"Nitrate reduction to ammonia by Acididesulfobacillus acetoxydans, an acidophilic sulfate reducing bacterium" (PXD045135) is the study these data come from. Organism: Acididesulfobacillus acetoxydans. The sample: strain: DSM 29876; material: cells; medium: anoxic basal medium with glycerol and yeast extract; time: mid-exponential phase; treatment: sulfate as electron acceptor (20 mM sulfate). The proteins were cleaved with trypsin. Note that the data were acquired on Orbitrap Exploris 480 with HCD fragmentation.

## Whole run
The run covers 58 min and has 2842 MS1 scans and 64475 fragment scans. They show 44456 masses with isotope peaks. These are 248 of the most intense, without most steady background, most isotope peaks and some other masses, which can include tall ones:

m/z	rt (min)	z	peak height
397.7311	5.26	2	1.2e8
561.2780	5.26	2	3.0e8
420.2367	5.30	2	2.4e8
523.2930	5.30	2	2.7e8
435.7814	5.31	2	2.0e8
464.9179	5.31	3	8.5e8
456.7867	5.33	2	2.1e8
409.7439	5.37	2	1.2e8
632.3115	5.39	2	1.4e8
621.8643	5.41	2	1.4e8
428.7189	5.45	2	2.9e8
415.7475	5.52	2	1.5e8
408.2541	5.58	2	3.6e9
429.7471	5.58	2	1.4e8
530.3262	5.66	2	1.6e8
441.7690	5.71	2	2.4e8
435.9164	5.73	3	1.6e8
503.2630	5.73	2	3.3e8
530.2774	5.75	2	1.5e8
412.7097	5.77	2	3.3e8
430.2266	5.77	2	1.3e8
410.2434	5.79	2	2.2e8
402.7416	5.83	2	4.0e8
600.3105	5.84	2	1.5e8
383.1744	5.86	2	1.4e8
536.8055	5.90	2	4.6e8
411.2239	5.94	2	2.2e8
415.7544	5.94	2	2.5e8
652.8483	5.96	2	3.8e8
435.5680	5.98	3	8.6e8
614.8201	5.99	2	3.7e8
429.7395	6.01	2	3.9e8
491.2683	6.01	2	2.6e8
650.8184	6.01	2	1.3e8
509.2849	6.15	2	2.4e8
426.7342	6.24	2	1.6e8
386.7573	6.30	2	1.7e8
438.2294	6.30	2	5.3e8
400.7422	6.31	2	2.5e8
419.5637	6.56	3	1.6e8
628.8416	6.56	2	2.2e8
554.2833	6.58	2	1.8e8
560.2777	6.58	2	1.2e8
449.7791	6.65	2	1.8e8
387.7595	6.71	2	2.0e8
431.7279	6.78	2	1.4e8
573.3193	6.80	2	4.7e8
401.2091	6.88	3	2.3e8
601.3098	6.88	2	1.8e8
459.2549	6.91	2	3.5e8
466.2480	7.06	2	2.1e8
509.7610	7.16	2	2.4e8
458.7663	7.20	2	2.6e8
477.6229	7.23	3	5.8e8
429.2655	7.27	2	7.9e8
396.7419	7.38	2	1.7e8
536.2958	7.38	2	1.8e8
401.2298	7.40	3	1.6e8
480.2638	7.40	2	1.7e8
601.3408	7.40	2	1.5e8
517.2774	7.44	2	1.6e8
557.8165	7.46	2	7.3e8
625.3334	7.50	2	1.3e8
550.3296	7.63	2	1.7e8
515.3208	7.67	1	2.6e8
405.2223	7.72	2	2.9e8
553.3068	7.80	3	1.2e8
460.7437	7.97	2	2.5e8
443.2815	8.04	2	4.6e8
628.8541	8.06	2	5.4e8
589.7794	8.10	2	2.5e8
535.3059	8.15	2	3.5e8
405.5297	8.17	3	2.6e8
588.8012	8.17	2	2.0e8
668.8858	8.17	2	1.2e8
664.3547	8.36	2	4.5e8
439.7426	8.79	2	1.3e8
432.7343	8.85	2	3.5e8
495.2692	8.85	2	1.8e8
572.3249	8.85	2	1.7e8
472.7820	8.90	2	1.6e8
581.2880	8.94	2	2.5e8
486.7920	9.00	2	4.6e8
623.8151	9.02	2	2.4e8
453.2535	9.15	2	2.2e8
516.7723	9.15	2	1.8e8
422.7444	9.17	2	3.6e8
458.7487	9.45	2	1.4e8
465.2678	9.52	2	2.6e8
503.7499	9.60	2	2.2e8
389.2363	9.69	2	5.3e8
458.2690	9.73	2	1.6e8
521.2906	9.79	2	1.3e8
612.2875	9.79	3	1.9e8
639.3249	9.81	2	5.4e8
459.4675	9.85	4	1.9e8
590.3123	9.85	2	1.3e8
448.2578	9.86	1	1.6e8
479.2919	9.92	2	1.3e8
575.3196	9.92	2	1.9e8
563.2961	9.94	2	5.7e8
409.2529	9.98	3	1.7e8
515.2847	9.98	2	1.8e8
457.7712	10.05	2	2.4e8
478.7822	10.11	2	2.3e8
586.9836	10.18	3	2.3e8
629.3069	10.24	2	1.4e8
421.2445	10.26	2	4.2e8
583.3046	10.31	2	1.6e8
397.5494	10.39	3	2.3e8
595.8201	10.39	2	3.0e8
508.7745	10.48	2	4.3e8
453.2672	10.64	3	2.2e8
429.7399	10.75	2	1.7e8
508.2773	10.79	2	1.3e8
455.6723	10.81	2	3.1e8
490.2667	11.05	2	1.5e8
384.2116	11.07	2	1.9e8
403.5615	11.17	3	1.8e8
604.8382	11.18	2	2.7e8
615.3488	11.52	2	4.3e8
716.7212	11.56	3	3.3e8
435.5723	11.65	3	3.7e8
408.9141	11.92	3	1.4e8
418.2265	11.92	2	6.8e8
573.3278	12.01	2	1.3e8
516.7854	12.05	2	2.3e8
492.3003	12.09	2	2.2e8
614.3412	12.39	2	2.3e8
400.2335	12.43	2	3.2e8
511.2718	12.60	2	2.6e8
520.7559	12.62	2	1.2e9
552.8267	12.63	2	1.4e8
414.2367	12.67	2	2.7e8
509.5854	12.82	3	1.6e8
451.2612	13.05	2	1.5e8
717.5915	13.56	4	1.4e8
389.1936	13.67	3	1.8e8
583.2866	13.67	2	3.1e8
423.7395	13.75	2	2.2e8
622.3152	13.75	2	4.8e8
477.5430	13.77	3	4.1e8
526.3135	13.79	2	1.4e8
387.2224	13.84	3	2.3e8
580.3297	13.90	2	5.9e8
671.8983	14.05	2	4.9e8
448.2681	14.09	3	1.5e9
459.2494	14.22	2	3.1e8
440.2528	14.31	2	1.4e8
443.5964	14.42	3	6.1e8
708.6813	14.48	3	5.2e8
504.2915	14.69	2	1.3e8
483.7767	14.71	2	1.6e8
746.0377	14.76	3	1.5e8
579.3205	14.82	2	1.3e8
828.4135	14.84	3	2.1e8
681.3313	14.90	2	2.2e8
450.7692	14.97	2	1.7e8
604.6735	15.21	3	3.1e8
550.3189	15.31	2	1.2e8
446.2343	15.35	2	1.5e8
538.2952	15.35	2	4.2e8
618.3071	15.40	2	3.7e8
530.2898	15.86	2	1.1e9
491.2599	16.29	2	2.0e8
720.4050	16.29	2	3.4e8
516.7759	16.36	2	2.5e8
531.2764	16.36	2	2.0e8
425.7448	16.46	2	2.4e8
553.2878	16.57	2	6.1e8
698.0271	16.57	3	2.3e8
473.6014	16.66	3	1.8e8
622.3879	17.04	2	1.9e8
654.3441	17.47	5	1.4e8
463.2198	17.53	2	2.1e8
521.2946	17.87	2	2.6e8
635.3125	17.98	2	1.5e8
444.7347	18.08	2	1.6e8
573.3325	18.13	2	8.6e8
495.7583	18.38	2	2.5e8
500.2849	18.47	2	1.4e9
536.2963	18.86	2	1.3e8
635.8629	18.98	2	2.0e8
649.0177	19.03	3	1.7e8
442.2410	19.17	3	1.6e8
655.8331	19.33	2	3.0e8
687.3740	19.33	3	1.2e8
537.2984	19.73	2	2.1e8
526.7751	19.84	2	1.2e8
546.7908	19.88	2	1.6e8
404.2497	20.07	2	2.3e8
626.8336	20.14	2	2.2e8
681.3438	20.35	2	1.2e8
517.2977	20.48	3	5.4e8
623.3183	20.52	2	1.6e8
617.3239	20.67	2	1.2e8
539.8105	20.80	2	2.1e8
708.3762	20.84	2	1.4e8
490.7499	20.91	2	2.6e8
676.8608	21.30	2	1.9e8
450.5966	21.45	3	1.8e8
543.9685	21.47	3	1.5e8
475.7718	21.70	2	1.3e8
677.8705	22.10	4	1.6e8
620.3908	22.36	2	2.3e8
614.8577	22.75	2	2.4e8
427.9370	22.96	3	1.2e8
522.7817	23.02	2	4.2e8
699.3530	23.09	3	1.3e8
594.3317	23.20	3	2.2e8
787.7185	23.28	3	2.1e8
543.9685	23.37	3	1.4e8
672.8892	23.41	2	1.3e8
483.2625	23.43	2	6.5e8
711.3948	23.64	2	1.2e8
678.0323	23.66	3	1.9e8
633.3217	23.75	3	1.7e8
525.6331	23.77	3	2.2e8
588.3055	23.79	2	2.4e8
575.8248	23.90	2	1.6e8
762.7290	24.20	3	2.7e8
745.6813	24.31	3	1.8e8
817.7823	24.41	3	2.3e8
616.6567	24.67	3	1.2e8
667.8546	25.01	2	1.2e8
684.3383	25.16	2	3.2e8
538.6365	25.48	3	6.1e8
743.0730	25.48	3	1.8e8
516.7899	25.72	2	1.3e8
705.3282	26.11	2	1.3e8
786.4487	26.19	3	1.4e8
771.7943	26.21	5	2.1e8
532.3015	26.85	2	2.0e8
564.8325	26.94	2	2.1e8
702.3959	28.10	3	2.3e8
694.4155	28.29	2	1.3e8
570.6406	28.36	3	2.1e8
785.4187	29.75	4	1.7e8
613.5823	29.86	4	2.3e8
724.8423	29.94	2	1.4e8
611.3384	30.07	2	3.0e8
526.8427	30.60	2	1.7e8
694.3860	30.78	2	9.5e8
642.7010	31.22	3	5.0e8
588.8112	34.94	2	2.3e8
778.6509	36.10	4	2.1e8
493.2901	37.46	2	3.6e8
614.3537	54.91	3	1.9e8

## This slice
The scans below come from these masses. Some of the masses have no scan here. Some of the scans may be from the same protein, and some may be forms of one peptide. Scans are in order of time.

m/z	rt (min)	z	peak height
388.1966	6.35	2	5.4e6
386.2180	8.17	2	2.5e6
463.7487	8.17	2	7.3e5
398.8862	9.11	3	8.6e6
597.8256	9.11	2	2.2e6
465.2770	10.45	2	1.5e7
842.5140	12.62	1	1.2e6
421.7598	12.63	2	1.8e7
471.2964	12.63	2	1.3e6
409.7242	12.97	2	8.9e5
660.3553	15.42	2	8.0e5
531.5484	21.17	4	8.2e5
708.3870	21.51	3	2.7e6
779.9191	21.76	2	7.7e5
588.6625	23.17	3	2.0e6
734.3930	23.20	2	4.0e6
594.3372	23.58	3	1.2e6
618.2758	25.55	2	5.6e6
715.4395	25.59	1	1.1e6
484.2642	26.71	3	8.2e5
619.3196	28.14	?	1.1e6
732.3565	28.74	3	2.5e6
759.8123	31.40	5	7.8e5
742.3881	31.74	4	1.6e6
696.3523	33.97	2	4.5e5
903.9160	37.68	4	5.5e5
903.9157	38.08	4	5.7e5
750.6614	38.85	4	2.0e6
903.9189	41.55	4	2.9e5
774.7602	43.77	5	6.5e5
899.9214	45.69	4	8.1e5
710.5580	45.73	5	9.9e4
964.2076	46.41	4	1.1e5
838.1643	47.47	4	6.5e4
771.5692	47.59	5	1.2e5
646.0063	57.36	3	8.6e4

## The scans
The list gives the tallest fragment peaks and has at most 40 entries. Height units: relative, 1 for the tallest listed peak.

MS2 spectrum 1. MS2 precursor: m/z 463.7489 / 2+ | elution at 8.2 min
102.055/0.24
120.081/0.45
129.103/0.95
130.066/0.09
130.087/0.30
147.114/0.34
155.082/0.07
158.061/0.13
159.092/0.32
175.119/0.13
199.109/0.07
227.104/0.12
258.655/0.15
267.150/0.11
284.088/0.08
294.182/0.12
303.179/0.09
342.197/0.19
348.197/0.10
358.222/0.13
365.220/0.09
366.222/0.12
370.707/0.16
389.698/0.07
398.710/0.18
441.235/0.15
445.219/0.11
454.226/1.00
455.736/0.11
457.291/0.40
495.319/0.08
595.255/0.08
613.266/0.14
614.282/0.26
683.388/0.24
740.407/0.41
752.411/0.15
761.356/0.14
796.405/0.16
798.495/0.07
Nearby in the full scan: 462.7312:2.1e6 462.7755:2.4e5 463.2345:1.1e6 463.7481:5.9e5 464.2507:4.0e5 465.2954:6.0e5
Possible sequences:
  WGPEPGKR (95%)
From: Predicted metal-binding protein (DUF2103) (DEACI_1822, A0A8S0W7V3)
Fragment matches:
m/z 102.055: imm. E
m/z 159.092: imm. W
m/z 175.119: y1
m/z 342.197: y6(2+)
m/z 370.707: y7(2+)
m/z 457.291: y4
m/z 683.388: y6
m/z 740.407: y7

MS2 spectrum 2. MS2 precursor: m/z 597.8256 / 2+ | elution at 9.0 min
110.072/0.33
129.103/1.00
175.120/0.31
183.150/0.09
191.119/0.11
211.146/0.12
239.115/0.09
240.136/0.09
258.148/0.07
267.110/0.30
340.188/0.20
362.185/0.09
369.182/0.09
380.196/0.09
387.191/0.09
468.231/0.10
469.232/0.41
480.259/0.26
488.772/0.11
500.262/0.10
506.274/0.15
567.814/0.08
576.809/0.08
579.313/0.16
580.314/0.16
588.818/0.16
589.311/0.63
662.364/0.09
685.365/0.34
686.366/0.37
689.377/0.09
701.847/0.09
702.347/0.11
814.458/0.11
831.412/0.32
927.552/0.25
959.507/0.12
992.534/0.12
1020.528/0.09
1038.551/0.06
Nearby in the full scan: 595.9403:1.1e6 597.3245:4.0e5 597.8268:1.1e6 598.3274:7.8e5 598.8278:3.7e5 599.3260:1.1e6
Possible sequences:
  AFKGERPSFR (90%)
From: Uncharacterized protein (DEACI_1315, A0A8S0WF46)
Fragment matches:
m/z 175.120: y1
m/z 191.119: a2
m/z 480.259: y8-NH3(2+)
m/z 488.772: y8(2+)
m/z 506.274: y4
m/z 588.818: precursor-H2O(2+)
m/z 589.311: precursor-NH3(2+)
m/z 689.377: b6
m/z 831.412: y7-NH3
m/z 959.507: y8-NH3
m/z 992.534: a9
m/z 1020.528: b9

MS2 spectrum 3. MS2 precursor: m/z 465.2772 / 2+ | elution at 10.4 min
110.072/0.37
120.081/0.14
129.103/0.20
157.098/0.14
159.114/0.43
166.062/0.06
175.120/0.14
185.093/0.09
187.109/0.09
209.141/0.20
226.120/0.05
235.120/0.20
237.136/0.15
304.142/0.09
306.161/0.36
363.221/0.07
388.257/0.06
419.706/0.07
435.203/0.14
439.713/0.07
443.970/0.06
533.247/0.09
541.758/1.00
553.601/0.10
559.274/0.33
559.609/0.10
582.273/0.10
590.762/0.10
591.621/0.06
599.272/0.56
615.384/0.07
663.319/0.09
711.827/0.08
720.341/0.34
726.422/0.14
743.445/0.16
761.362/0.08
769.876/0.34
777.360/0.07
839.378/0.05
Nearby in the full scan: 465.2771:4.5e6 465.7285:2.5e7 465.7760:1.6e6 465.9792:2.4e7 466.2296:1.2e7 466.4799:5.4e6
Possible sequences:
  SVQQVLQK (90%)
From: ATP synthase subunit beta (atpD, A0A8S0XAE2)
Fragment matches:
m/z 129.103: y1-H2O
m/z 159.114: a2
m/z 187.109: b2
m/z 388.257: y3
m/z 615.384: y5
m/z 726.422: y6-NH3
m/z 743.445: y6

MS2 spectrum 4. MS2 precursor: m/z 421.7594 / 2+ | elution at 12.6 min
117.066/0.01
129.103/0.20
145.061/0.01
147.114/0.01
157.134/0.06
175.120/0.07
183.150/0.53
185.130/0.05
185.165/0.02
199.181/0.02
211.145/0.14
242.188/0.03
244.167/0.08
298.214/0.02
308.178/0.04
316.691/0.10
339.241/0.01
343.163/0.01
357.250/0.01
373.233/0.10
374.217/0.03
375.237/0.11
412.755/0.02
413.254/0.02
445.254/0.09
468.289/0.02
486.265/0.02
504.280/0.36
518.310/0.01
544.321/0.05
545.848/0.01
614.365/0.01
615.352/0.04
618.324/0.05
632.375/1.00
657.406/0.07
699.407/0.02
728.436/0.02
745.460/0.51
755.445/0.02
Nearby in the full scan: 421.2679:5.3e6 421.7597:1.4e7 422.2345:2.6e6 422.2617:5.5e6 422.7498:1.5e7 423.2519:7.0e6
Possible sequences:
  PLKESIR (99%)
From: ATP synthase subunit beta (atpD, A0A8S0XAE2)
Fragment matches:
m/z 175.120: y1
m/z 183.150: a2
m/z 211.145: b2
m/z 242.188: int(LK)
m/z 308.178: y5-NH3(2+)
m/z 316.691: y5(2+)
m/z 339.241: b3
m/z 373.233: y6(2+)
m/z 375.237: y3
m/z 412.755: precursor-H2O(2+)
m/z 413.254: precursor-H2O(2+) 13C
m/z 486.265: y4-H2O
m/z 504.280: y4
m/z 614.365: y5-H2O
m/z 615.352: y5-NH3
m/z 632.375: y5
m/z 728.436: y6-NH3
m/z 745.460: y6

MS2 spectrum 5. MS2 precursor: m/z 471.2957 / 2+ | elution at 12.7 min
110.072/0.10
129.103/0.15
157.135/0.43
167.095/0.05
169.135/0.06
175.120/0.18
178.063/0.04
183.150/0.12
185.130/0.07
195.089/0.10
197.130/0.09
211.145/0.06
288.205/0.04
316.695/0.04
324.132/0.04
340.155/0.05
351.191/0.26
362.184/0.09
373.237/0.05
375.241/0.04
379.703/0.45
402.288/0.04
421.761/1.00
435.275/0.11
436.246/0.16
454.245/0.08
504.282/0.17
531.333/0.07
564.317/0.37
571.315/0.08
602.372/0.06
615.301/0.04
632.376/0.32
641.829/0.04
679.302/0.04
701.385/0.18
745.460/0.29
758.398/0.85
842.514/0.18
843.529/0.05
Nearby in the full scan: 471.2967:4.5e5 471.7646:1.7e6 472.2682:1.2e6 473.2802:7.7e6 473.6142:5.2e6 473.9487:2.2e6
Relative to scan 4, the neutral mass is about 99.07 Da heavier. The two peak together, so the shorter may have broken off the longer in the ion source. The peaks in common include that scan's y1, y3, y4, y5, y5(2+), y6 and y6(2+).
Possible sequences:
  VPLKESIR (99%)
From: ATP synthase subunit beta (atpD, A0A8S0XAE2)
Fragment matches:
m/z 169.135: a2
m/z 175.120: y1
m/z 197.130: b2
m/z 211.145: b4-NH3(2+)
m/z 288.205: y2
m/z 316.695: y5(2+)
m/z 373.237: y6(2+)
m/z 375.241: y3
m/z 421.761: y7(2+)
m/z 504.282: y4
m/z 632.376: y5
m/z 745.460: y6
m/z 842.514: y7

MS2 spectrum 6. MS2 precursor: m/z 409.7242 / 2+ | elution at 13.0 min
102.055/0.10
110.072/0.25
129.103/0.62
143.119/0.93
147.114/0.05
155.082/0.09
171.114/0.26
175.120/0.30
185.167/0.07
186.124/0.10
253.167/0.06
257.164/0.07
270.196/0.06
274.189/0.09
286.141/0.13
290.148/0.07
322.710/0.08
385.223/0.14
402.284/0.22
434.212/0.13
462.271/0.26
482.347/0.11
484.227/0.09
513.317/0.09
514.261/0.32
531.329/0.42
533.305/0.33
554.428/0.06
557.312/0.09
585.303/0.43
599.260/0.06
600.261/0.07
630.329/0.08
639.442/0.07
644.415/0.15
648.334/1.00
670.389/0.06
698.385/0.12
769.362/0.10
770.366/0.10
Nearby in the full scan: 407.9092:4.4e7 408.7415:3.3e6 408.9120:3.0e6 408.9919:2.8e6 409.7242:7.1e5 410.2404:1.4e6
Possible sequences:
  GLDASSLR (99%)
From: Flagellar basal body rod protein FlgB (DEACI_0245, A0A8S0VYE0)
Fragment matches:
m/z 143.119: a2
m/z 171.114: b2
m/z 175.120: y1
m/z 286.141: b3
m/z 462.271: y4
m/z 533.305: y5
m/z 630.329: y6-H2O
m/z 648.334: y6
Further peaks fit a co-eluting peptide: RLDEALEKVR/3 at m/z 410.24, with b2 270.196, y2 274.189, b3 385.223, y3 402.284, b4 514.261, y4 531.329, b5 585.303, y5 644.415, b6 698.385

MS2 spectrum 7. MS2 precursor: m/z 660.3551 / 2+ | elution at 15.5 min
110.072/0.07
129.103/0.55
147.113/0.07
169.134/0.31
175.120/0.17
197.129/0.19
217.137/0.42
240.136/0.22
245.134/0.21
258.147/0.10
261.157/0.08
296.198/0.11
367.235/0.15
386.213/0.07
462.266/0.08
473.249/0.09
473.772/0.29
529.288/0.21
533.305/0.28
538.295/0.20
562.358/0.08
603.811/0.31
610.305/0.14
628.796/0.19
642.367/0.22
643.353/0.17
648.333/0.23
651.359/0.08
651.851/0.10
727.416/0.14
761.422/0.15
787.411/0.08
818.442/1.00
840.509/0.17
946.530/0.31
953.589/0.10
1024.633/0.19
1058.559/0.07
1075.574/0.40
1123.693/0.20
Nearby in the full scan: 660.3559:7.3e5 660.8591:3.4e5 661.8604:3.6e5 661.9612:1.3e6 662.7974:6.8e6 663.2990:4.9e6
Compared with scan 6, this peptide measures about 501.26 Da heavier. Recurring here: scan 6's y1, y4, y5 and y6. Moved by the same mass: that scan's b3 to 787.411 (b7 here).
Possible sequences:
  IMEKGLDASSLR (99%)
From: Flagellar basal body rod protein FlgB (DEACI_0245, A0A8S0VYE0)
Fragment matches:
m/z 175.120: y1
m/z 217.137: a2
m/z 240.136: int(EK-H2O)
m/z 245.134: b2
m/z 258.147: int(EK)
m/z 462.266: y4
m/z 473.249: b9(2+)
m/z 473.772: y9(2+)
m/z 529.288: y10-H2O(2+)
m/z 533.305: y5
m/z 538.295: y10(2+)
m/z 603.811: y11(2+)
m/z 648.333: y6
m/z 651.359: precursor-H2O(2+)
m/z 651.851: precursor-NH3(2+)
m/z 761.422: y7
m/z 787.411: b7
m/z 818.442: y8
m/z 946.530: y9
m/z 1058.559: y10-NH3
m/z 1075.574: y10

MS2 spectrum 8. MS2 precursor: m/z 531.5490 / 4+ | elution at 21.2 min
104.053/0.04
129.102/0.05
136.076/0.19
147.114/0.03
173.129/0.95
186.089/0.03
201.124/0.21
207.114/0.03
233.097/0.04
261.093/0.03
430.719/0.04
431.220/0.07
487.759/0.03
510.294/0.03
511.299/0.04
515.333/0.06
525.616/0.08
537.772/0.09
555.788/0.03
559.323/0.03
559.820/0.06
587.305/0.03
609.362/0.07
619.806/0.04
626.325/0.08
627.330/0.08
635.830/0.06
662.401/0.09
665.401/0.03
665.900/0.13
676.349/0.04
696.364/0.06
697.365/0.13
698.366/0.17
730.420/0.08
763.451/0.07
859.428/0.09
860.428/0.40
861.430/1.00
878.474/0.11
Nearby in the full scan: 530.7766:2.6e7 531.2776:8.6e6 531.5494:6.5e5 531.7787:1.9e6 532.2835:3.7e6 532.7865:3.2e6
Possible sequences:
  AKGLLALDAPVSGGDVGAREAR (60%)
From: 2-hydroxy-3-oxopropionate reductase (DEACI_1128, A0A8S0Y2A9), if the peptide is right
Fragment matches:
m/z 537.772: y11(2+)
m/z 587.305: y12(2+)
m/z 635.830: y13(2+)
Further peaks fit a co-eluting peptide: ANDTFQLVR/2 at m/z 532.28, with b2 186.089, y4 515.333, y5 662.401, y6 763.451, y7 878.474

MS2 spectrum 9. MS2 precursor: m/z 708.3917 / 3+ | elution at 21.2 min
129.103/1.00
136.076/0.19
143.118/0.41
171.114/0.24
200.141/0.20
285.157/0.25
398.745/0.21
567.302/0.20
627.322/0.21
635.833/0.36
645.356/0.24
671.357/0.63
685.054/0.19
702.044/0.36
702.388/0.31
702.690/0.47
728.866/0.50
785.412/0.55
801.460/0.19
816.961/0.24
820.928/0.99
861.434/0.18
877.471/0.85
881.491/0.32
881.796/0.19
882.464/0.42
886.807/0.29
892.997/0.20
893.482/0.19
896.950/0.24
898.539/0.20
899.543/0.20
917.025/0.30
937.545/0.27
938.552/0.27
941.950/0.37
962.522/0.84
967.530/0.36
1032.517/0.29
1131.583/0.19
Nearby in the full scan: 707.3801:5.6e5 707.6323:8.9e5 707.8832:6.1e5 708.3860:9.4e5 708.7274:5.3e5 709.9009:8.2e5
Possible sequences:
  AKGLLALDAPVSGGDVGAREAR (90%)
From: 2-hydroxy-3-oxopropionate reductase (DEACI_1128, A0A8S0Y2A9)
Fragment matches:
m/z 200.141: b2
m/z 627.322: y13-NH3(2+)
m/z 635.833: y13(2+)
m/z 671.357: y14(2+)
m/z 702.388: precursor-H2O(3+)
m/z 728.866: y15(2+)
m/z 785.412: y16(2+)
m/z 820.928: y17(2+)
m/z 877.471: y18(2+)
m/z 962.522: y20(2+)

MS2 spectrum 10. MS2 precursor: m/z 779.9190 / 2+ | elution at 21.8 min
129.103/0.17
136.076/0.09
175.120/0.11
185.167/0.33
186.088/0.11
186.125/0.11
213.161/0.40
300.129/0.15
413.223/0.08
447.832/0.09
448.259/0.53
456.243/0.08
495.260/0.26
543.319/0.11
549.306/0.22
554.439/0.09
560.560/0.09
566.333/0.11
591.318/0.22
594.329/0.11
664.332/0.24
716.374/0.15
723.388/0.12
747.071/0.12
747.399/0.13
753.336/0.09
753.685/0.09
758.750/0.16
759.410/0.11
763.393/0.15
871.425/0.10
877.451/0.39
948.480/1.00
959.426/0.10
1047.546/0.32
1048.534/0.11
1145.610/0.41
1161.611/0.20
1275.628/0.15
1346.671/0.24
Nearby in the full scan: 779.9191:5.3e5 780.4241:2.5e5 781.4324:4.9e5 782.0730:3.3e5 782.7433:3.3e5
Possible sequences:
  VLANNVANVDTPGFK (99%)
From: Flagellar basal body rod protein FlgB (DEACI_0245, A0A8S0VYE0)
Fragment matches:
m/z 129.103: y1-H2O
m/z 185.167: a2
m/z 186.088: int(AN)
m/z 213.161: b2
m/z 300.129: int(ANN)
m/z 448.259: y4
m/z 495.260: b5-NH3
m/z 549.306: y5
m/z 594.329: b6-NH3
m/z 664.332: y6
m/z 763.393: y7
m/z 877.451: y8
m/z 948.480: y9
m/z 1047.546: y10
m/z 1161.611: y11
m/z 1275.628: y12
m/z 1346.671: y13

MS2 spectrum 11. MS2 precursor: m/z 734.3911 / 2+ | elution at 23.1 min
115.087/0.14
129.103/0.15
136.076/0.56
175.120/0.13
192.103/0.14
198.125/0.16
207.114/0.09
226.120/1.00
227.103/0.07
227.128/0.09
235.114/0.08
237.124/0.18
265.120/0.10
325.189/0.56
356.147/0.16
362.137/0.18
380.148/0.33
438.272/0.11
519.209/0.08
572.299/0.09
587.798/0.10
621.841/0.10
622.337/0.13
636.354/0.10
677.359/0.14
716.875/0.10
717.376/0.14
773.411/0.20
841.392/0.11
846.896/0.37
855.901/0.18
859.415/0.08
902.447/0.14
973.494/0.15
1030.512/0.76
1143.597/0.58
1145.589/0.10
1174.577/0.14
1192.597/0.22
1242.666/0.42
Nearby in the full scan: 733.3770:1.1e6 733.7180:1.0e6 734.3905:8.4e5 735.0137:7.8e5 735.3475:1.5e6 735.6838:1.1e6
Possible sequences:
  PQVLGAEHYQVAR (99%)
From: ATP synthase subunit beta (atpD, A0A8S0XAE2)
Fragment matches:
m/z 136.076: imm. Y
m/z 175.120: y1
m/z 198.125: a2
m/z 226.120: b2
m/z 325.189: b3
m/z 438.272: b4
m/z 572.299: y10(2+)
m/z 621.841: y11(2+)
m/z 622.337: y11(2+) 13C
m/z 636.354: y5
m/z 677.359: b7-H2O
m/z 773.411: y6
m/z 902.447: y7
m/z 973.494: y8
m/z 1030.512: y9
m/z 1143.597: y10
m/z 1242.666: y11

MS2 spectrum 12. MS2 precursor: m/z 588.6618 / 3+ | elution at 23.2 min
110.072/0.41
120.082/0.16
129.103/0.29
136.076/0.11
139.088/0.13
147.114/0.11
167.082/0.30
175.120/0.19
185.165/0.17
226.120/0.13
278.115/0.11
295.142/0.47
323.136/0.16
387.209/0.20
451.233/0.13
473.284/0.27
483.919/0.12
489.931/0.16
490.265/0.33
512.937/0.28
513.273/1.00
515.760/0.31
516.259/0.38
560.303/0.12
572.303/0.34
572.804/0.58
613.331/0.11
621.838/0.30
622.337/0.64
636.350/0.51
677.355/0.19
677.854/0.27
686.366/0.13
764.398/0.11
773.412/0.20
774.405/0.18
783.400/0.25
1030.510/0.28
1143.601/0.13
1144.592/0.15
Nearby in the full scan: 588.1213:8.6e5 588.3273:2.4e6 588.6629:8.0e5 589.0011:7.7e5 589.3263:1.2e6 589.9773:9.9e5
Possible sequences:
  ILSPQ[-17.0265]VLGAEHYQVAR (40%)
From: ATP synthase subunit beta (atpD, A0A8S0XAE2), if the peptide is right
Fragment matches:
m/z 110.072: imm. H
m/z 136.076: imm. Y
m/z 175.120: y1
m/z 387.209: y6(2+)
m/z 473.284: y4
m/z 515.760: y9(2+)
m/z 516.259: y9(2+) 13C
m/z 572.303: y10(2+)
m/z 613.331: y11-NH3(2+)
m/z 621.838: y11(2+)
m/z 636.350: y5
m/z 677.355: y12(2+)
m/z 677.854: y12(2+) 13C
m/z 773.412: y6
m/z 1030.510: y9
m/z 1143.601: y10

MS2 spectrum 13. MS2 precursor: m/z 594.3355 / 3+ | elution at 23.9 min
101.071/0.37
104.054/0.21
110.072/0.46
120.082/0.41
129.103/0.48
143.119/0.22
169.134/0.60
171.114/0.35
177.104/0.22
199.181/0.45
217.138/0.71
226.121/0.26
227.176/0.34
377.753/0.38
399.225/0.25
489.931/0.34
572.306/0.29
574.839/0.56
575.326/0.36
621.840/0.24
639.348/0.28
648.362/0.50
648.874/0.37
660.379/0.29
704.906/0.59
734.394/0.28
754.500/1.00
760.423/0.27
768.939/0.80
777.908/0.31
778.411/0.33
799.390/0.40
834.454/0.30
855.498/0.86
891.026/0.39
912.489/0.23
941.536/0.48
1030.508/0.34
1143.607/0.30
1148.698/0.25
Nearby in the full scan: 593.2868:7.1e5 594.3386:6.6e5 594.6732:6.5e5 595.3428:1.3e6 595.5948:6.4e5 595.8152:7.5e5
Against scan 11, this peptide measures about 313.22 Da heavier. The peaks in common include scan 11's y9, y10, y10(2+) and y11(2+).
Possible sequences:
  ILSPQVLGAEHYQVAR (90%)
From: ATP synthase subunit beta (atpD, A0A8S0XAE2)
Fragment matches:
m/z 101.071: imm. Q
m/z 110.072: imm. H
m/z 199.181: a2
m/z 227.176: b2
m/z 489.931: y13(3+)
m/z 572.306: y10(2+)
m/z 621.840: y11(2+)
m/z 734.394: y13(2+)
m/z 777.908: y14(2+)
m/z 778.411: y14(2+) 13C
m/z 834.454: y15(2+)
m/z 1030.508: y9
m/z 1143.607: y10

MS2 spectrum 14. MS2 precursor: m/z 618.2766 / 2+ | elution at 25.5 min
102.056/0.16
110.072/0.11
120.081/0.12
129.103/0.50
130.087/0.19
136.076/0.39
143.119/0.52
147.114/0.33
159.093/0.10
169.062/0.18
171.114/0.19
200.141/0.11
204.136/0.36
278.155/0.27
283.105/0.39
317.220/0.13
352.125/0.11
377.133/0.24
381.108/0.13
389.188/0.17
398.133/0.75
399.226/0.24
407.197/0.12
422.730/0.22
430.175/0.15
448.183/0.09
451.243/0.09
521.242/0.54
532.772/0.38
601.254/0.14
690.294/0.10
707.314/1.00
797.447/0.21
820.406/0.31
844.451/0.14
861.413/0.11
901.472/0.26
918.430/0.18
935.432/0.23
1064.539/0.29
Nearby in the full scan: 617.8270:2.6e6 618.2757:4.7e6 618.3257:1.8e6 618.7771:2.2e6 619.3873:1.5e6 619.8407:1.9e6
Possible sequences:
  EGNDLWNEMK (99%)
From: ATP synthase subunit beta (atpD, A0A8S0XAE2)
Fragment matches:
m/z 102.056: a1
m/z 129.103: y1-H2O
m/z 130.087: y1-NH3
m/z 147.114: y1
m/z 159.093: imm. W
m/z 169.062: b2-H2O
m/z 278.155: y2
m/z 283.105: b3-H2O
m/z 389.188: y3-H2O
m/z 398.133: b4-H2O
m/z 407.197: y3
m/z 430.175: int(WNE)
m/z 521.242: y4
m/z 690.294: y5-NH3
m/z 707.314: y5
m/z 820.406: y6
m/z 935.432: y7
Further peaks fit a co-eluting peptide: AVYGHGWFLGK/2 at m/z 617.83, with b2 171.114, y2 204.136, y3 317.220, y7 844.451, y8 901.472, b8 918.430, y9 1064.539

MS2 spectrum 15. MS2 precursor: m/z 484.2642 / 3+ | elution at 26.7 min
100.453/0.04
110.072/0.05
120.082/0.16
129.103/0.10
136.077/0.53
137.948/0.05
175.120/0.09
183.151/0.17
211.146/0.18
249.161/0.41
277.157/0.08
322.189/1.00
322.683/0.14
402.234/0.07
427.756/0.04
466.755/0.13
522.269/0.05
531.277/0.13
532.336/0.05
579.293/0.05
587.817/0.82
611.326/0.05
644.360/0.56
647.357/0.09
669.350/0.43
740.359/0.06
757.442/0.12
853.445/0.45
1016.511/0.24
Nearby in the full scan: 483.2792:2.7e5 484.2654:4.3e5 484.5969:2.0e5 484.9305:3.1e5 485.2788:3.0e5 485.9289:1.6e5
Possible sequences:
  LYLEERPLDFR (99%)
From: 2-hydroxy-3-oxopropionate reductase (DEACI_1128, A0A8S0Y2A9)
Fragment matches:
m/z 120.082: imm. F
m/z 136.077: imm. Y
m/z 175.120: y1
m/z 183.151: int(PL-CO)
m/z 211.146: int(PL)
m/z 249.161: a2
m/z 277.157: b2
m/z 322.189: y2
m/z 402.234: y6(2+)
m/z 466.755: y7(2+)
m/z 522.269: y8-H2O(2+)
m/z 531.277: y8(2+)
m/z 587.817: y9(2+)
m/z 647.357: y5
m/z 669.350: y10(2+)

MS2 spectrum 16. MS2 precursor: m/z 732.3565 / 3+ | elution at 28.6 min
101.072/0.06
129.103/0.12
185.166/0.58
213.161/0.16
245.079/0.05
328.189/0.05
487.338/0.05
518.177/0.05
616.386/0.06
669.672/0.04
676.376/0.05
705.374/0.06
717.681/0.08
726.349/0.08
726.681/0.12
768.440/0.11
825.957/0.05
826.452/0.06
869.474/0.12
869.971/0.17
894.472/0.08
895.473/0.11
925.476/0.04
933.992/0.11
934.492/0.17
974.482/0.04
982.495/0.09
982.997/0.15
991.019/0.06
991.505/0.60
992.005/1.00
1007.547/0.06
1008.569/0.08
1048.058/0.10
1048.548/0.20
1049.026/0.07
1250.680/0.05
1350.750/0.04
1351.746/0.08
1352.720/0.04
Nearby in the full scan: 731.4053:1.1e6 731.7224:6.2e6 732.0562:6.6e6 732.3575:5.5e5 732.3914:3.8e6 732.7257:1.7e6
Possible sequences: none found

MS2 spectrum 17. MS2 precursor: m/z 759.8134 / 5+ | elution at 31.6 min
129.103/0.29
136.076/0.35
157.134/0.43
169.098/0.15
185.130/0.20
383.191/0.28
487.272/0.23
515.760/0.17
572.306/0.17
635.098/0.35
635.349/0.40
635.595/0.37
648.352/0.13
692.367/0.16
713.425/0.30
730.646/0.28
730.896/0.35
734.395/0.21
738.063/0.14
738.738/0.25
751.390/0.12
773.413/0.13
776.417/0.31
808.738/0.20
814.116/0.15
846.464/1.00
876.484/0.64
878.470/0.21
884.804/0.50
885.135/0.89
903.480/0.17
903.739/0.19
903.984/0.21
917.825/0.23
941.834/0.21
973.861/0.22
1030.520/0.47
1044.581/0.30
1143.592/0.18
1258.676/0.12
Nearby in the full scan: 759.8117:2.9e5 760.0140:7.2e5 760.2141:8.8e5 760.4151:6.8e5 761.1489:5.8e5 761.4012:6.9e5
Compared with scan 13, the neutral mass is about 2014.05 Da heavier. Recurring here: scan 13's y9, y10, y10(2+) and y13(2+).
Possible sequences:
  AITEKGIYPAVDPLDSTSRILSPQVLGAEHYQVAR (90%)
From: ATP synthase subunit beta (atpD, A0A8S0XAE2)
Fragment matches:
m/z 136.076: imm. Y
m/z 157.134: a2
m/z 169.098: int(PA)
m/z 185.130: b2
m/z 487.272: b9(2+)
m/z 515.760: y9(2+)
m/z 572.306: y10(2+)
m/z 713.425: b7
m/z 734.395: y13(2+)
m/z 738.063: y20(3+)
m/z 773.413: y6
m/z 776.417: y21(3+)
m/z 814.116: y22(3+)
m/z 846.464: y23(3+)
m/z 876.484: b8
m/z 884.804: b25(3+)
m/z 885.135: b25(3+) 13C
m/z 917.825: y25(3+)
m/z 973.861: y27(3+)
m/z 1030.520: y9
m/z 1044.581: b10
m/z 1143.592: y10
m/z 1258.676: b12

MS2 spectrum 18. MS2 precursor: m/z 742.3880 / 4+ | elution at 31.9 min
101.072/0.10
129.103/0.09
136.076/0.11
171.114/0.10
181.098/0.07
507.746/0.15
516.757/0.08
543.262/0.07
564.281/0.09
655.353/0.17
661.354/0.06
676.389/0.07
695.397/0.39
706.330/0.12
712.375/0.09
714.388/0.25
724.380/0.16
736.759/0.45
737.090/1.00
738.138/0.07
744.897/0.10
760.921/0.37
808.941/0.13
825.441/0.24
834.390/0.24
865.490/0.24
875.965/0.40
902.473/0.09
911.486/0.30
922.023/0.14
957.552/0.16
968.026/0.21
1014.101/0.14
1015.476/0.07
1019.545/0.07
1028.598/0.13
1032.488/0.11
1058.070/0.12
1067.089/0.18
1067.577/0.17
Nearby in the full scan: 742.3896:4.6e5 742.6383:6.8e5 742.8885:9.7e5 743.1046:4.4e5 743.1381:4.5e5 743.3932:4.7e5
Possible sequences:
  MPSAVGYQPTLATEMGTLQERITSTRK (90%)
From: ATP synthase subunit beta (atpD, A0A8S0XAE2)
Fragment matches:
m/z 101.072: imm. Q
m/z 129.103: y1-H2O
m/z 136.076: imm. Y
m/z 171.114: int(AV)
m/z 543.262: b6
m/z 695.397: y12(2+)
m/z 706.330: b7
m/z 738.138: precursor-NH3(4+)
m/z 760.921: y13(2+)
m/z 825.441: y14(2+)
m/z 834.390: b8
m/z 875.965: y15(2+)
m/z 902.473: y16-H2O(2+)
m/z 911.486: y16(2+)
m/z 968.026: y17(2+)
m/z 1015.476: b10-NH3
m/z 1032.488: b10
m/z 1058.070: y19-H2O(2+)
m/z 1067.089: y19(2+)

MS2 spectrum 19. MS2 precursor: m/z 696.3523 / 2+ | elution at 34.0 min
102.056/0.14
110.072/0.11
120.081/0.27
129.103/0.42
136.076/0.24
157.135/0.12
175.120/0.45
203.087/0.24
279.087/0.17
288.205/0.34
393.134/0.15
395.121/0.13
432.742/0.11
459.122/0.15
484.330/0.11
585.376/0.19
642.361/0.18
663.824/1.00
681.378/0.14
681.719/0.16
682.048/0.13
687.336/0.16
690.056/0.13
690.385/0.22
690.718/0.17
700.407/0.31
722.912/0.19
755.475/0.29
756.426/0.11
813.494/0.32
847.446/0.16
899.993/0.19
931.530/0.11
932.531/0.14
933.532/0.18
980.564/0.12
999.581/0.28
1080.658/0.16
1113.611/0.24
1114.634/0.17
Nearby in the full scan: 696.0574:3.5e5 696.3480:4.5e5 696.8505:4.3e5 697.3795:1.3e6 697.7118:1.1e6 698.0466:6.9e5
Possible sequences:
  M[+15.9949]MNWLDTPVLR (60%)
  MM[+15.9949]NWLDTPVLR (40%)
Positional isomers that this scan does not fully resolve.
From: Flagellar basal body rod protein FlgB (DEACI_0245, A0A8S0VYE0)
Fragment matches for the first candidate:
m/z 175.120: y1
m/z 279.087: b2
m/z 288.205: y2
m/z 393.134: b3
m/z 484.330: y4
m/z 585.376: y5
m/z 687.336: precursor-H2O(2+)
m/z 700.407: y6
m/z 813.494: y7
m/z 999.581: y8
m/z 1113.611: y9

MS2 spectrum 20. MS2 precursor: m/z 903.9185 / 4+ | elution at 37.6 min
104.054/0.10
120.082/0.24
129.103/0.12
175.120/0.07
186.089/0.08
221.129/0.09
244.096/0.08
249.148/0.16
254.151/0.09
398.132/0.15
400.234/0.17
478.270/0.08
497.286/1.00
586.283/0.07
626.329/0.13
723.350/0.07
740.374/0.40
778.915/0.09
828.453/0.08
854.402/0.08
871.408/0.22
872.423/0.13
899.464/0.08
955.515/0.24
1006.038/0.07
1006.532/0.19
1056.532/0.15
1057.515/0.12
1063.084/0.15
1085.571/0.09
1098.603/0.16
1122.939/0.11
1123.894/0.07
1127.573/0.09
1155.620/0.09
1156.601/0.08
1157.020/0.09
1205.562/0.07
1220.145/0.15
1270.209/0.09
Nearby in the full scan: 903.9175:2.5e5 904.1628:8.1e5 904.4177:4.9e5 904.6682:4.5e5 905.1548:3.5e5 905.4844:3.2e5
Possible sequences:
  EGNDLWNEMKESGVIDKMSM[+15.9949]VFGQMNEPPGAR (25%)
  EGNDLWNEM[+15.9949]KESGVIDKMSMVFGQMNEPPGAR (20%)
  EGNDLWNEMKESGVIDKM[+15.9949]SMVFGQMNEPPGAR (15%)
Positional isomers that this scan does not fully resolve.
From: ATP synthase subunit beta (atpD, A0A8S0XAE2), if the peptide is right
Fragment matches for the first candidate:
m/z 104.054: imm. M
m/z 120.082: imm. F
m/z 175.120: y1
m/z 186.089: int(GQ)
m/z 244.096: int(NE)
m/z 249.148: y5(2+)
m/z 398.132: b4-H2O
m/z 400.234: y4
m/z 497.286: y5
m/z 626.329: y6
m/z 723.350: y7-NH3
m/z 740.374: y7
m/z 854.402: y8-NH3
m/z 871.408: y8
m/z 1205.562: b21(2+)

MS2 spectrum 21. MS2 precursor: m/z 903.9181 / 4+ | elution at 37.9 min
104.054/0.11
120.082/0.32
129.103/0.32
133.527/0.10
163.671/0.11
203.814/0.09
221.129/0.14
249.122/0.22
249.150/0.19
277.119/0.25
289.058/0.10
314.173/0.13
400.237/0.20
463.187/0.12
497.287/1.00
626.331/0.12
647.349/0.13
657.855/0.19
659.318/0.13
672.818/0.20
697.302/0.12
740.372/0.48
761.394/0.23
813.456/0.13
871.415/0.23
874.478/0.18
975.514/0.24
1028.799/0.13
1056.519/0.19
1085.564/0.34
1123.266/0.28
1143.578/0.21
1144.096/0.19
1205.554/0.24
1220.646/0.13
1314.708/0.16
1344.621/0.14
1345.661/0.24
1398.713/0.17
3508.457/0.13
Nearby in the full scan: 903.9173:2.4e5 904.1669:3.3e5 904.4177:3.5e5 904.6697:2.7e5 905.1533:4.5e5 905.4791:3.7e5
Possible sequences:
  EGNDLWNEMKESGVIDKMSM[+15.9949]VFGQMNEPPGAR (25%)
  EGNDLWNEM[+15.9949]KESGVIDKMSMVFGQMNEPPGAR (20%)
  EGNDLWNEMKESGVIDKM[+15.9949]SMVFGQMNEPPGAR (15%)
Positional isomers that this scan does not fully resolve.
From: ATP synthase subunit beta (atpD, A0A8S0XAE2), if the peptide is right
Fragment matches for the first candidate:
m/z 104.054: imm. M
m/z 120.082: imm. F
m/z 249.150: y5(2+)
m/z 400.237: y4
m/z 497.287: y5
m/z 626.331: y6
m/z 697.302: b6-H2O
m/z 740.372: y7
m/z 871.415: y8
m/z 1028.799: y27(3+)
m/z 1205.554: b21(2+)
Further peaks fit a co-eluting peptide: KLGANIGINSSLDDPIETLNSLTNGR/3 at m/z 904.81, with y6 647.349, y7 761.394, y8 874.478, y12 1314.708

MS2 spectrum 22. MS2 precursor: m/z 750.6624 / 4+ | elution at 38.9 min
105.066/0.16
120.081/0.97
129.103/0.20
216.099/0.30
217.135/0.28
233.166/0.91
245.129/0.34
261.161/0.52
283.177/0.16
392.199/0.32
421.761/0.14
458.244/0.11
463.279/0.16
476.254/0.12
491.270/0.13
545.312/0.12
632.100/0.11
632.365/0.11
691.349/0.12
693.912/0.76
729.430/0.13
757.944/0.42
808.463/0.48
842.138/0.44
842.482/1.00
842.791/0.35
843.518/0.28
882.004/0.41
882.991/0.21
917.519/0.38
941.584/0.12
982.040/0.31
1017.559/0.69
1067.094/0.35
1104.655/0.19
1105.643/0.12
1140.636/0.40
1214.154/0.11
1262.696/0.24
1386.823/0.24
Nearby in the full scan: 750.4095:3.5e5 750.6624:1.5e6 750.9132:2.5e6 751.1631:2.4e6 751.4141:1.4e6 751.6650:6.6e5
Possible sequences:
  FLSQPFFVAEAFTGAPGKYVPLKESIR (99%)
From: ATP synthase subunit beta (atpD, A0A8S0XAE2)
Fragment matches:
m/z 120.081: imm. F
m/z 216.099: int(SQ)
m/z 217.135: int(PF-CO)
m/z 233.166: a2
m/z 245.129: int(PF)
m/z 261.161: b2
m/z 283.177: int(PGK)
m/z 392.199: int(PFF)
m/z 421.761: y7(2+)
m/z 458.244: b4-H2O
m/z 476.254: b4
m/z 491.270: int(PFFV)
m/z 545.312: int(PGKYV)
m/z 632.365: y5
m/z 691.349: int(PFFVAE)
m/z 693.912: y12(2+)
m/z 729.430: y13(2+)
m/z 757.944: y14(2+)
m/z 808.463: y15(2+)
m/z 842.138: y23(3+)
m/z 882.004: y16(2+)
m/z 917.519: y17(2+)
m/z 941.584: y8
m/z 982.040: y18(2+)
m/z 1017.559: y19(2+)
m/z 1067.094: y20(2+)
m/z 1104.655: y9
m/z 1140.636: y21(2+)
m/z 1214.154: y22(2+)
m/z 1262.696: y23(2+)
m/z 1386.823: y12

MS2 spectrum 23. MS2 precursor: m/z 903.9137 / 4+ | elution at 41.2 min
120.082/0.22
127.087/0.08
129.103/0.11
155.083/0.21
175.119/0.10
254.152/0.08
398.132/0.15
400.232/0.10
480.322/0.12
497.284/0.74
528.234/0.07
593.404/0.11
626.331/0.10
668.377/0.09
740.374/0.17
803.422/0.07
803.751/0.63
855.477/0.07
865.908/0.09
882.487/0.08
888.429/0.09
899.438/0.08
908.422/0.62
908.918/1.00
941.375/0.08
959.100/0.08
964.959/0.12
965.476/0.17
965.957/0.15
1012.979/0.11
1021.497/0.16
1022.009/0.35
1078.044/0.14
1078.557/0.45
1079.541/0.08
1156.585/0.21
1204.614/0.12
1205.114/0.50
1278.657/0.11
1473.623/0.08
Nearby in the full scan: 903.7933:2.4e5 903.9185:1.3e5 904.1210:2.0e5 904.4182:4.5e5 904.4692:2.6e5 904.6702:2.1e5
Possible sequences:
  EGNDLWNEMKESGVIDKMSMVFGQM[+15.9949]NEPPGAR (25%)
  EGNDLWNEMKESGVIDKMSM[+15.9949]VFGQMNEPPGAR (15%)
  EGNDLWNEMKESGVIDKM[+15.9949]SMVFGQMNEPPGAR (10%)
  EGNDLWNEM[+15.9949]KESGVIDKMSMVFGQMNEPPGAR (10%)
Positional isomers that this scan does not fully resolve.
From: ATP synthase subunit beta (atpD, A0A8S0XAE2), if the peptide is right
Fragment matches for the first candidate:
m/z 120.082: imm. F
m/z 175.119: y1
m/z 398.132: b4-H2O
m/z 400.232: y4
m/z 497.284: y5
m/z 528.234: y10-NH3(2+)
m/z 626.331: y6
m/z 740.374: y7
m/z 941.375: b8-NH3

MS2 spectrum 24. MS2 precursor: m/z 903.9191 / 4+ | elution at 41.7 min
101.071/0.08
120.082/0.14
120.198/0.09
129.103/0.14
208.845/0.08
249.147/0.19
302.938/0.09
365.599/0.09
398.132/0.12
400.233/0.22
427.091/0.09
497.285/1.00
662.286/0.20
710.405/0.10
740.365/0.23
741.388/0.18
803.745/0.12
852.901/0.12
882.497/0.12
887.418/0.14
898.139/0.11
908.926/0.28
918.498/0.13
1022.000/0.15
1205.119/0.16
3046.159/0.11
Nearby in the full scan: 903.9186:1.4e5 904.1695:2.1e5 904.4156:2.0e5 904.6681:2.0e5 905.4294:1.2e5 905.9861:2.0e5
Possible sequences:
  EGNDLWNEMKESGVIDKMSMVFGQM[+15.9949]NEPPGAR (35%)
  EGNDLWNEMKESGVIDKMSM[+15.9949]VFGQMNEPPGAR (10%)
  EGNDLWNEM[+15.9949]KESGVIDKMSMVFGQMNEPPGAR (10%)
  EGNDLWNEMKESGVIDKM[+15.9949]SMVFGQMNEPPGAR (10%)
Positional isomers that this scan does not fully resolve.
From: ATP synthase subunit beta (atpD, A0A8S0XAE2), if the peptide is right
Fragment matches for the first candidate:
m/z 101.071: imm. Q
m/z 120.082: imm. F
m/z 249.147: y5(2+)
m/z 398.132: b4-H2O
m/z 400.233: y4
m/z 497.285: y5
m/z 740.365: y7
m/z 887.418: y8

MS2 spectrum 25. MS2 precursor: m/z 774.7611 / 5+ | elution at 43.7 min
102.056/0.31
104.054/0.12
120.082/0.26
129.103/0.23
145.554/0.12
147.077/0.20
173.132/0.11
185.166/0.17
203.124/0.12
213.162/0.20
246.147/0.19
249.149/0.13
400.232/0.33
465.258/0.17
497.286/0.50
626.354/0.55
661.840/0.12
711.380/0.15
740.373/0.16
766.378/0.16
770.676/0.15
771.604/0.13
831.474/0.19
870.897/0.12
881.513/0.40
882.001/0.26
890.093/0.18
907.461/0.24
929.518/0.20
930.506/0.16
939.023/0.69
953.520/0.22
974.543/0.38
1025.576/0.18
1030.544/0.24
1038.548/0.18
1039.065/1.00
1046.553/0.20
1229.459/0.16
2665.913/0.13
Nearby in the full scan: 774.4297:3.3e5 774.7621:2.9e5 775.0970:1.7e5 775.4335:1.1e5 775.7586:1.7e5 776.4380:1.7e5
Possible sequences:
  TREGNDLWNEMKESGVIDKMSMVFGQM[+15.9949]NEPPGAR (25%)
  TREGNDLWNEM[+15.9949]KESGVIDKMSMVFGQMNEPPGAR (15%)
  TREGNDLWNEMKESGVIDKMSM[+15.9949]VFGQMNEPPGAR (10%)
  TREGNDLWNEMKESGVIDKM[+15.9949]SMVFGQMNEPPGAR (10%)
Positional isomers that this scan does not fully resolve.
From: ATP synthase subunit beta (atpD, A0A8S0XAE2), if the peptide is right
Fragment matches for the first candidate:
m/z 102.056: imm. E
m/z 104.054: imm. M
m/z 120.082: imm. F
m/z 249.149: y5(2+)
m/z 400.232: y4
m/z 497.286: y5
m/z 740.373: y7

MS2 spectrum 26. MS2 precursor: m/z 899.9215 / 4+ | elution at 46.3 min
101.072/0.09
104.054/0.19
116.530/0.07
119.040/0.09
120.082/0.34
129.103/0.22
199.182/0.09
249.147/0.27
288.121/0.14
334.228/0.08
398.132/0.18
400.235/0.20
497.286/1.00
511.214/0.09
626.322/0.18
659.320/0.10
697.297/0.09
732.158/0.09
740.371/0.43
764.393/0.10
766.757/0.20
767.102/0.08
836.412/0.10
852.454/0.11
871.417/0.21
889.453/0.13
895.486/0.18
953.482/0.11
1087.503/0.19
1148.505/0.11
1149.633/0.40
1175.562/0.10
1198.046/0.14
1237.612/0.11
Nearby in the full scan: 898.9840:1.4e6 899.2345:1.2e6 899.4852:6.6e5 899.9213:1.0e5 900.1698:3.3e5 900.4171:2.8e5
Possible sequences:
  EGNDLWNEMKESGVIDKMSMVFGQMNEPPGAR (60%)
From: ATP synthase subunit beta (atpD, A0A8S0XAE2), if the peptide is right
Fragment matches:
m/z 101.072: imm. Q
m/z 104.054: imm. M
m/z 120.082: imm. F
m/z 249.147: y5(2+)
m/z 398.132: b4-H2O
m/z 400.235: y4
m/z 497.286: y5
m/z 511.214: b5-H2O
m/z 626.322: y6
m/z 697.297: b6-H2O
m/z 740.371: y7
m/z 871.417: y8

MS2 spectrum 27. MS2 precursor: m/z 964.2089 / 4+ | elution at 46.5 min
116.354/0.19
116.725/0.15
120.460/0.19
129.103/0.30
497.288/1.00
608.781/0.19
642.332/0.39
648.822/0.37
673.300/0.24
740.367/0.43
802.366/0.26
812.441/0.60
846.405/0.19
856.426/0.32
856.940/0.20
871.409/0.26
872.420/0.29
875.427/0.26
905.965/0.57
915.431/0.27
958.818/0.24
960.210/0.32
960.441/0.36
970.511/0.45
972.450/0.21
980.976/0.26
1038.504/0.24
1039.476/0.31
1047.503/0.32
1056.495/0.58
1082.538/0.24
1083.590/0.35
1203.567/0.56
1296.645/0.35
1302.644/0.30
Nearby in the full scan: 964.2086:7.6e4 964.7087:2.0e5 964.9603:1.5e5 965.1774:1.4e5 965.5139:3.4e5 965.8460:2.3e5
Possible sequences:
  TREGNDLWNEMKESGVIDKMSMVFGQMNEPPGAR (90%)
From: ATP synthase subunit beta (atpD, A0A8S0XAE2)
Fragment matches:
m/z 497.288: y5
m/z 673.300: b6
m/z 740.367: y7
m/z 802.366: b13(2+)
m/z 871.409: y8
m/z 915.431: b16-NH3(2+)
m/z 972.450: b8
m/z 1038.504: y10-H2O
m/z 1039.476: y10-NH3
m/z 1056.495: y10
m/z 1082.538: y20(2+)
m/z 1203.567: y11
m/z 1302.644: y12
Further peaks fit a co-eluting peptide: RAGITPEEVDEVIMGNVLSAGLGQNPAR/3 at m/z 965.17, with y6 642.332, y8 812.441, y10 970.511, b12 1296.645

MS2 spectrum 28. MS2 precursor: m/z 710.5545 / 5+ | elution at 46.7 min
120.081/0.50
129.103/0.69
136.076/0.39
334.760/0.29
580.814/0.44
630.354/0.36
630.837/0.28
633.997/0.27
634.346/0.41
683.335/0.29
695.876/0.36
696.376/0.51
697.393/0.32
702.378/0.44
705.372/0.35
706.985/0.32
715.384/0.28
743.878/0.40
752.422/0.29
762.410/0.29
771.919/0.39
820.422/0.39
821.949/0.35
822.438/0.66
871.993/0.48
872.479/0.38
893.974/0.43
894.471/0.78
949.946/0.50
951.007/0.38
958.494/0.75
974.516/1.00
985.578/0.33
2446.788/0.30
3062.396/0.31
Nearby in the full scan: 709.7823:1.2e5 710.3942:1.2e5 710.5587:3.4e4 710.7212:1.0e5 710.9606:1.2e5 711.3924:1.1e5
Possible sequences:
  GFKEIVEGKHDDMPEDAFLMVGTIDEVAEKAK (60%)
From: ATP synthase subunit beta (atpD, A0A8S0XAE2), if the peptide is right
Fragment matches:
m/z 120.081: imm. F
m/z 129.103: y1-H2O
m/z 580.814: y11(2+)
m/z 630.354: y12(2+)
m/z 695.876: y13(2+)
m/z 696.376: y13(2+) 13C
m/z 752.422: y14(2+)
m/z 949.946: b17(2+)

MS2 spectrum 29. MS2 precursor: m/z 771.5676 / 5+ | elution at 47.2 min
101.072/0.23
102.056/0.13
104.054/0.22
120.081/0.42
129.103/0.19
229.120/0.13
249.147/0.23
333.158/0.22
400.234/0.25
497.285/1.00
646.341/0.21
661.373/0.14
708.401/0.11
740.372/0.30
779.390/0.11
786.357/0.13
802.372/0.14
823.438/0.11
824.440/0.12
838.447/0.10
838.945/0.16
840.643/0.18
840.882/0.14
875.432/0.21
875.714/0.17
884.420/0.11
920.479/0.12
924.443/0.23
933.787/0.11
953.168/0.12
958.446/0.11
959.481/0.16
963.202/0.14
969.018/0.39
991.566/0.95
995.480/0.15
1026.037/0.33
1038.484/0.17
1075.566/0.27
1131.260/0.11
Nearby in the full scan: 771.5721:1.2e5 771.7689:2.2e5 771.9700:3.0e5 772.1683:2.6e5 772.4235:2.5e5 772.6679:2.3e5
Same neutral mass as scan 27, in a different charge state. Recurring here: scan 27's b13(2+), y5 and y7.
Possible sequences:
  TREGNDLWNEMKESGVIDKMSMVFGQMNEPPGAR (60%)
From: ATP synthase subunit beta (atpD, A0A8S0XAE2), if the peptide is right
Fragment matches:
m/z 101.072: imm. Q
m/z 102.056: imm. E
m/z 104.054: imm. M
m/z 120.081: imm. F
m/z 249.147: y5(2+)
m/z 333.158: int(FGQ)
m/z 400.234: y4
m/z 497.285: y5
m/z 740.372: y7
m/z 802.372: b13(2+)
m/z 884.420: b23(3+)
m/z 995.480: y18-H2O(2+)
m/z 1038.484: y10-H2O

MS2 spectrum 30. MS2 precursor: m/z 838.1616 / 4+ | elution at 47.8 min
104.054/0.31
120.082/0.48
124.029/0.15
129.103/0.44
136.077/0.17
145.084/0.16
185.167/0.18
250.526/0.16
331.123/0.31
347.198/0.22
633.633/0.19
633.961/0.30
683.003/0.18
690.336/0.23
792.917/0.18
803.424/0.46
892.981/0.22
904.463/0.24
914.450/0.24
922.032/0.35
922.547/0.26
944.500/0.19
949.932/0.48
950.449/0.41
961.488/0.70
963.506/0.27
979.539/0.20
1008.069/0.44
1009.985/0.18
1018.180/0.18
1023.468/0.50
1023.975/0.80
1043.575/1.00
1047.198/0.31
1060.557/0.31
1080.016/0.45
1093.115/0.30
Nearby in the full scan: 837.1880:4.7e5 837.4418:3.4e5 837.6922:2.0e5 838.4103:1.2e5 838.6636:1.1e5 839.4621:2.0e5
Possible sequences:
  GFKEIVEGKHDDMPEDAFLMVGTIDEVAEK (90%)
From: ATP synthase subunit beta (atpD, A0A8S0XAE2)
Fragment matches:
m/z 104.054: imm. M
m/z 120.082: imm. F
m/z 129.103: y1-H2O
m/z 347.198: y3
m/z 633.633: b17(3+)
m/z 690.336: y6
m/z 803.424: b7
m/z 904.463: y8
m/z 949.932: b17(2+)
m/z 961.488: y9
m/z 1023.468: b18(2+)
m/z 1023.975: b18(2+) 13C
m/z 1060.557: y10
m/z 1080.016: b19(2+)

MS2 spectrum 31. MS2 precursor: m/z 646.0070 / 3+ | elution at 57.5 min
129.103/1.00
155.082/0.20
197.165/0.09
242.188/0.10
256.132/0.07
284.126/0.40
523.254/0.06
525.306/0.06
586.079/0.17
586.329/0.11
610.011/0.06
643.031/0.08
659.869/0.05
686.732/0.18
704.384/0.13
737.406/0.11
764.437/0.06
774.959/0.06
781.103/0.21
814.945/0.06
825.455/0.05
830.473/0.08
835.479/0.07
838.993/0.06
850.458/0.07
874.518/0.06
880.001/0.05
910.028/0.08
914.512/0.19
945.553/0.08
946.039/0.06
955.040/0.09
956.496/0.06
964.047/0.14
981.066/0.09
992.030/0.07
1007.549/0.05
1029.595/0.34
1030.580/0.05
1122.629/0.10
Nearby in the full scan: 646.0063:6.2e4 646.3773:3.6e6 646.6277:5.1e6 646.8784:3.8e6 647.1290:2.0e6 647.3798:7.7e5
Possible sequences: not identified

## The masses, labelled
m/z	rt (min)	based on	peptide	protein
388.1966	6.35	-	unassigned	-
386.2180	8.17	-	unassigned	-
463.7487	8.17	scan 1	WGPEPGKR	Predicted metal-binding protein (DUF2103) (A0A8S0W7V3)
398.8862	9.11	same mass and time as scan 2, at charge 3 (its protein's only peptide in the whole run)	AFKGERPSFR	Uncharacterized protein (A0A8S0WF46) (rests on one peptide)
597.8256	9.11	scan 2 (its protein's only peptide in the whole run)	AFKGERPSFR	Uncharacterized protein (A0A8S0WF46) (rests on one peptide)
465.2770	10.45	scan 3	SVQQVLQK	atpD
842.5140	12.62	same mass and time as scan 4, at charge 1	PLKESIR	atpD
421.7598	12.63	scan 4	PLKESIR	atpD
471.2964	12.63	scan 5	VPLKESIR	atpD
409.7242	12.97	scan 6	GLDASSLR	Flagellar basal body rod protein FlgB (A0A8S0VYE0)
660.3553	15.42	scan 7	IMEKGLDASSLR	Flagellar basal body rod protein FlgB (A0A8S0VYE0)
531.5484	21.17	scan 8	AKGLLALDAPVSGGDVGAREAR (uncertain)	2-hydroxy-3-oxopropionate reductase (A0A8S0Y2A9), if the peptide is right
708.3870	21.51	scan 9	AKGLLALDAPVSGGDVGAREAR	2-hydroxy-3-oxopropionate reductase (A0A8S0Y2A9)
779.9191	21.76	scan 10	VLANNVANVDTPGFK	Flagellar basal body rod protein FlgB (A0A8S0VYE0)
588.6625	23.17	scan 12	ILSPQ[-17.0265]VLGAEHYQVAR (only a guess)	atpD, if the peptide is right
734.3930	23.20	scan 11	PQVLGAEHYQVAR	atpD
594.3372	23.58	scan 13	ILSPQVLGAEHYQVAR	atpD
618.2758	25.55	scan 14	EGNDLWNEMK	atpD
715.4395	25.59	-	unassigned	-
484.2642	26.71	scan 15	LYLEERPLDFR	2-hydroxy-3-oxopropionate reductase (A0A8S0Y2A9)
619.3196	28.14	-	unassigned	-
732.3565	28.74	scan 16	unassigned	-
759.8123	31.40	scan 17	AITEKGIYPAVDPLDSTSRILSPQVLGAEHYQVAR	atpD
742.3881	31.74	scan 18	MPSAVGYQPTLATEMGTLQERITSTRK	atpD
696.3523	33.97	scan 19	M[+15.9949]MNWLDTPVLR (site uncertain)	Flagellar basal body rod protein FlgB (A0A8S0VYE0)
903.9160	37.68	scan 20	EGNDLWNEMKESGVIDKMSM[+15.9949]VFGQMNEPPGAR (only a guess)	atpD, if the peptide is right
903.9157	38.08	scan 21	EGNDLWNEMKESGVIDKMSM[+15.9949]VFGQMNEPPGAR (only a guess)	atpD, if the peptide is right
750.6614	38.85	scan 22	FLSQPFFVAEAFTGAPGKYVPLKESIR	atpD
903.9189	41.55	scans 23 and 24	EGNDLWNEMKESGVIDKMSMVFGQM[+15.9949]NEPPGAR (only a guess)	atpD, if the peptide is right
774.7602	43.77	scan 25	TREGNDLWNEMKESGVIDKMSMVFGQM[+15.9949]NEPPGAR (only a guess)	atpD, if the peptide is right
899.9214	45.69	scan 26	EGNDLWNEMKESGVIDKMSMVFGQMNEPPGAR (uncertain)	atpD, if the peptide is right
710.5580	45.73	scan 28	GFKEIVEGKHDDMPEDAFLMVGTIDEVAEKAK (uncertain)	atpD, if the peptide is right
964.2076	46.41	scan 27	TREGNDLWNEMKESGVIDKMSMVFGQMNEPPGAR	atpD
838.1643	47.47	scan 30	GFKEIVEGKHDDMPEDAFLMVGTIDEVAEK	atpD
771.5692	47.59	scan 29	TREGNDLWNEMKESGVIDKMSMVFGQMNEPPGAR (uncertain)	atpD, if the peptide is right
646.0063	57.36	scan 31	unassigned	-

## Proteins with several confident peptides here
- Scans 3, 4, 5, 11, 13, 14, 17, 18, 22, 27 and 30: 11 peptides of ATP synthase subunit beta (atpD, A0A8S0XAE2). These scans cover residues 186-219, 265-291, 328-370 and 403-459 of its 465 residues. Scans 12, 20, 21, 23, 24, 25, 26, 28 and 29 may belong here too.
- Scans 6, 7, 10 and 19: 4 peptides of Flagellar basal body rod protein FlgB (DEACI_0245, A0A8S0VYE0). These scans cover residues 24-46 and 49-63 of its 157 residues.
- Scans 9 and 15: 2 peptides of 2-hydroxy-3-oxopropionate reductase (DEACI_1128, A0A8S0Y2A9). These scans cover residues 117-138 and 290-300 of its 303 residues. Scan 8 may belong here too.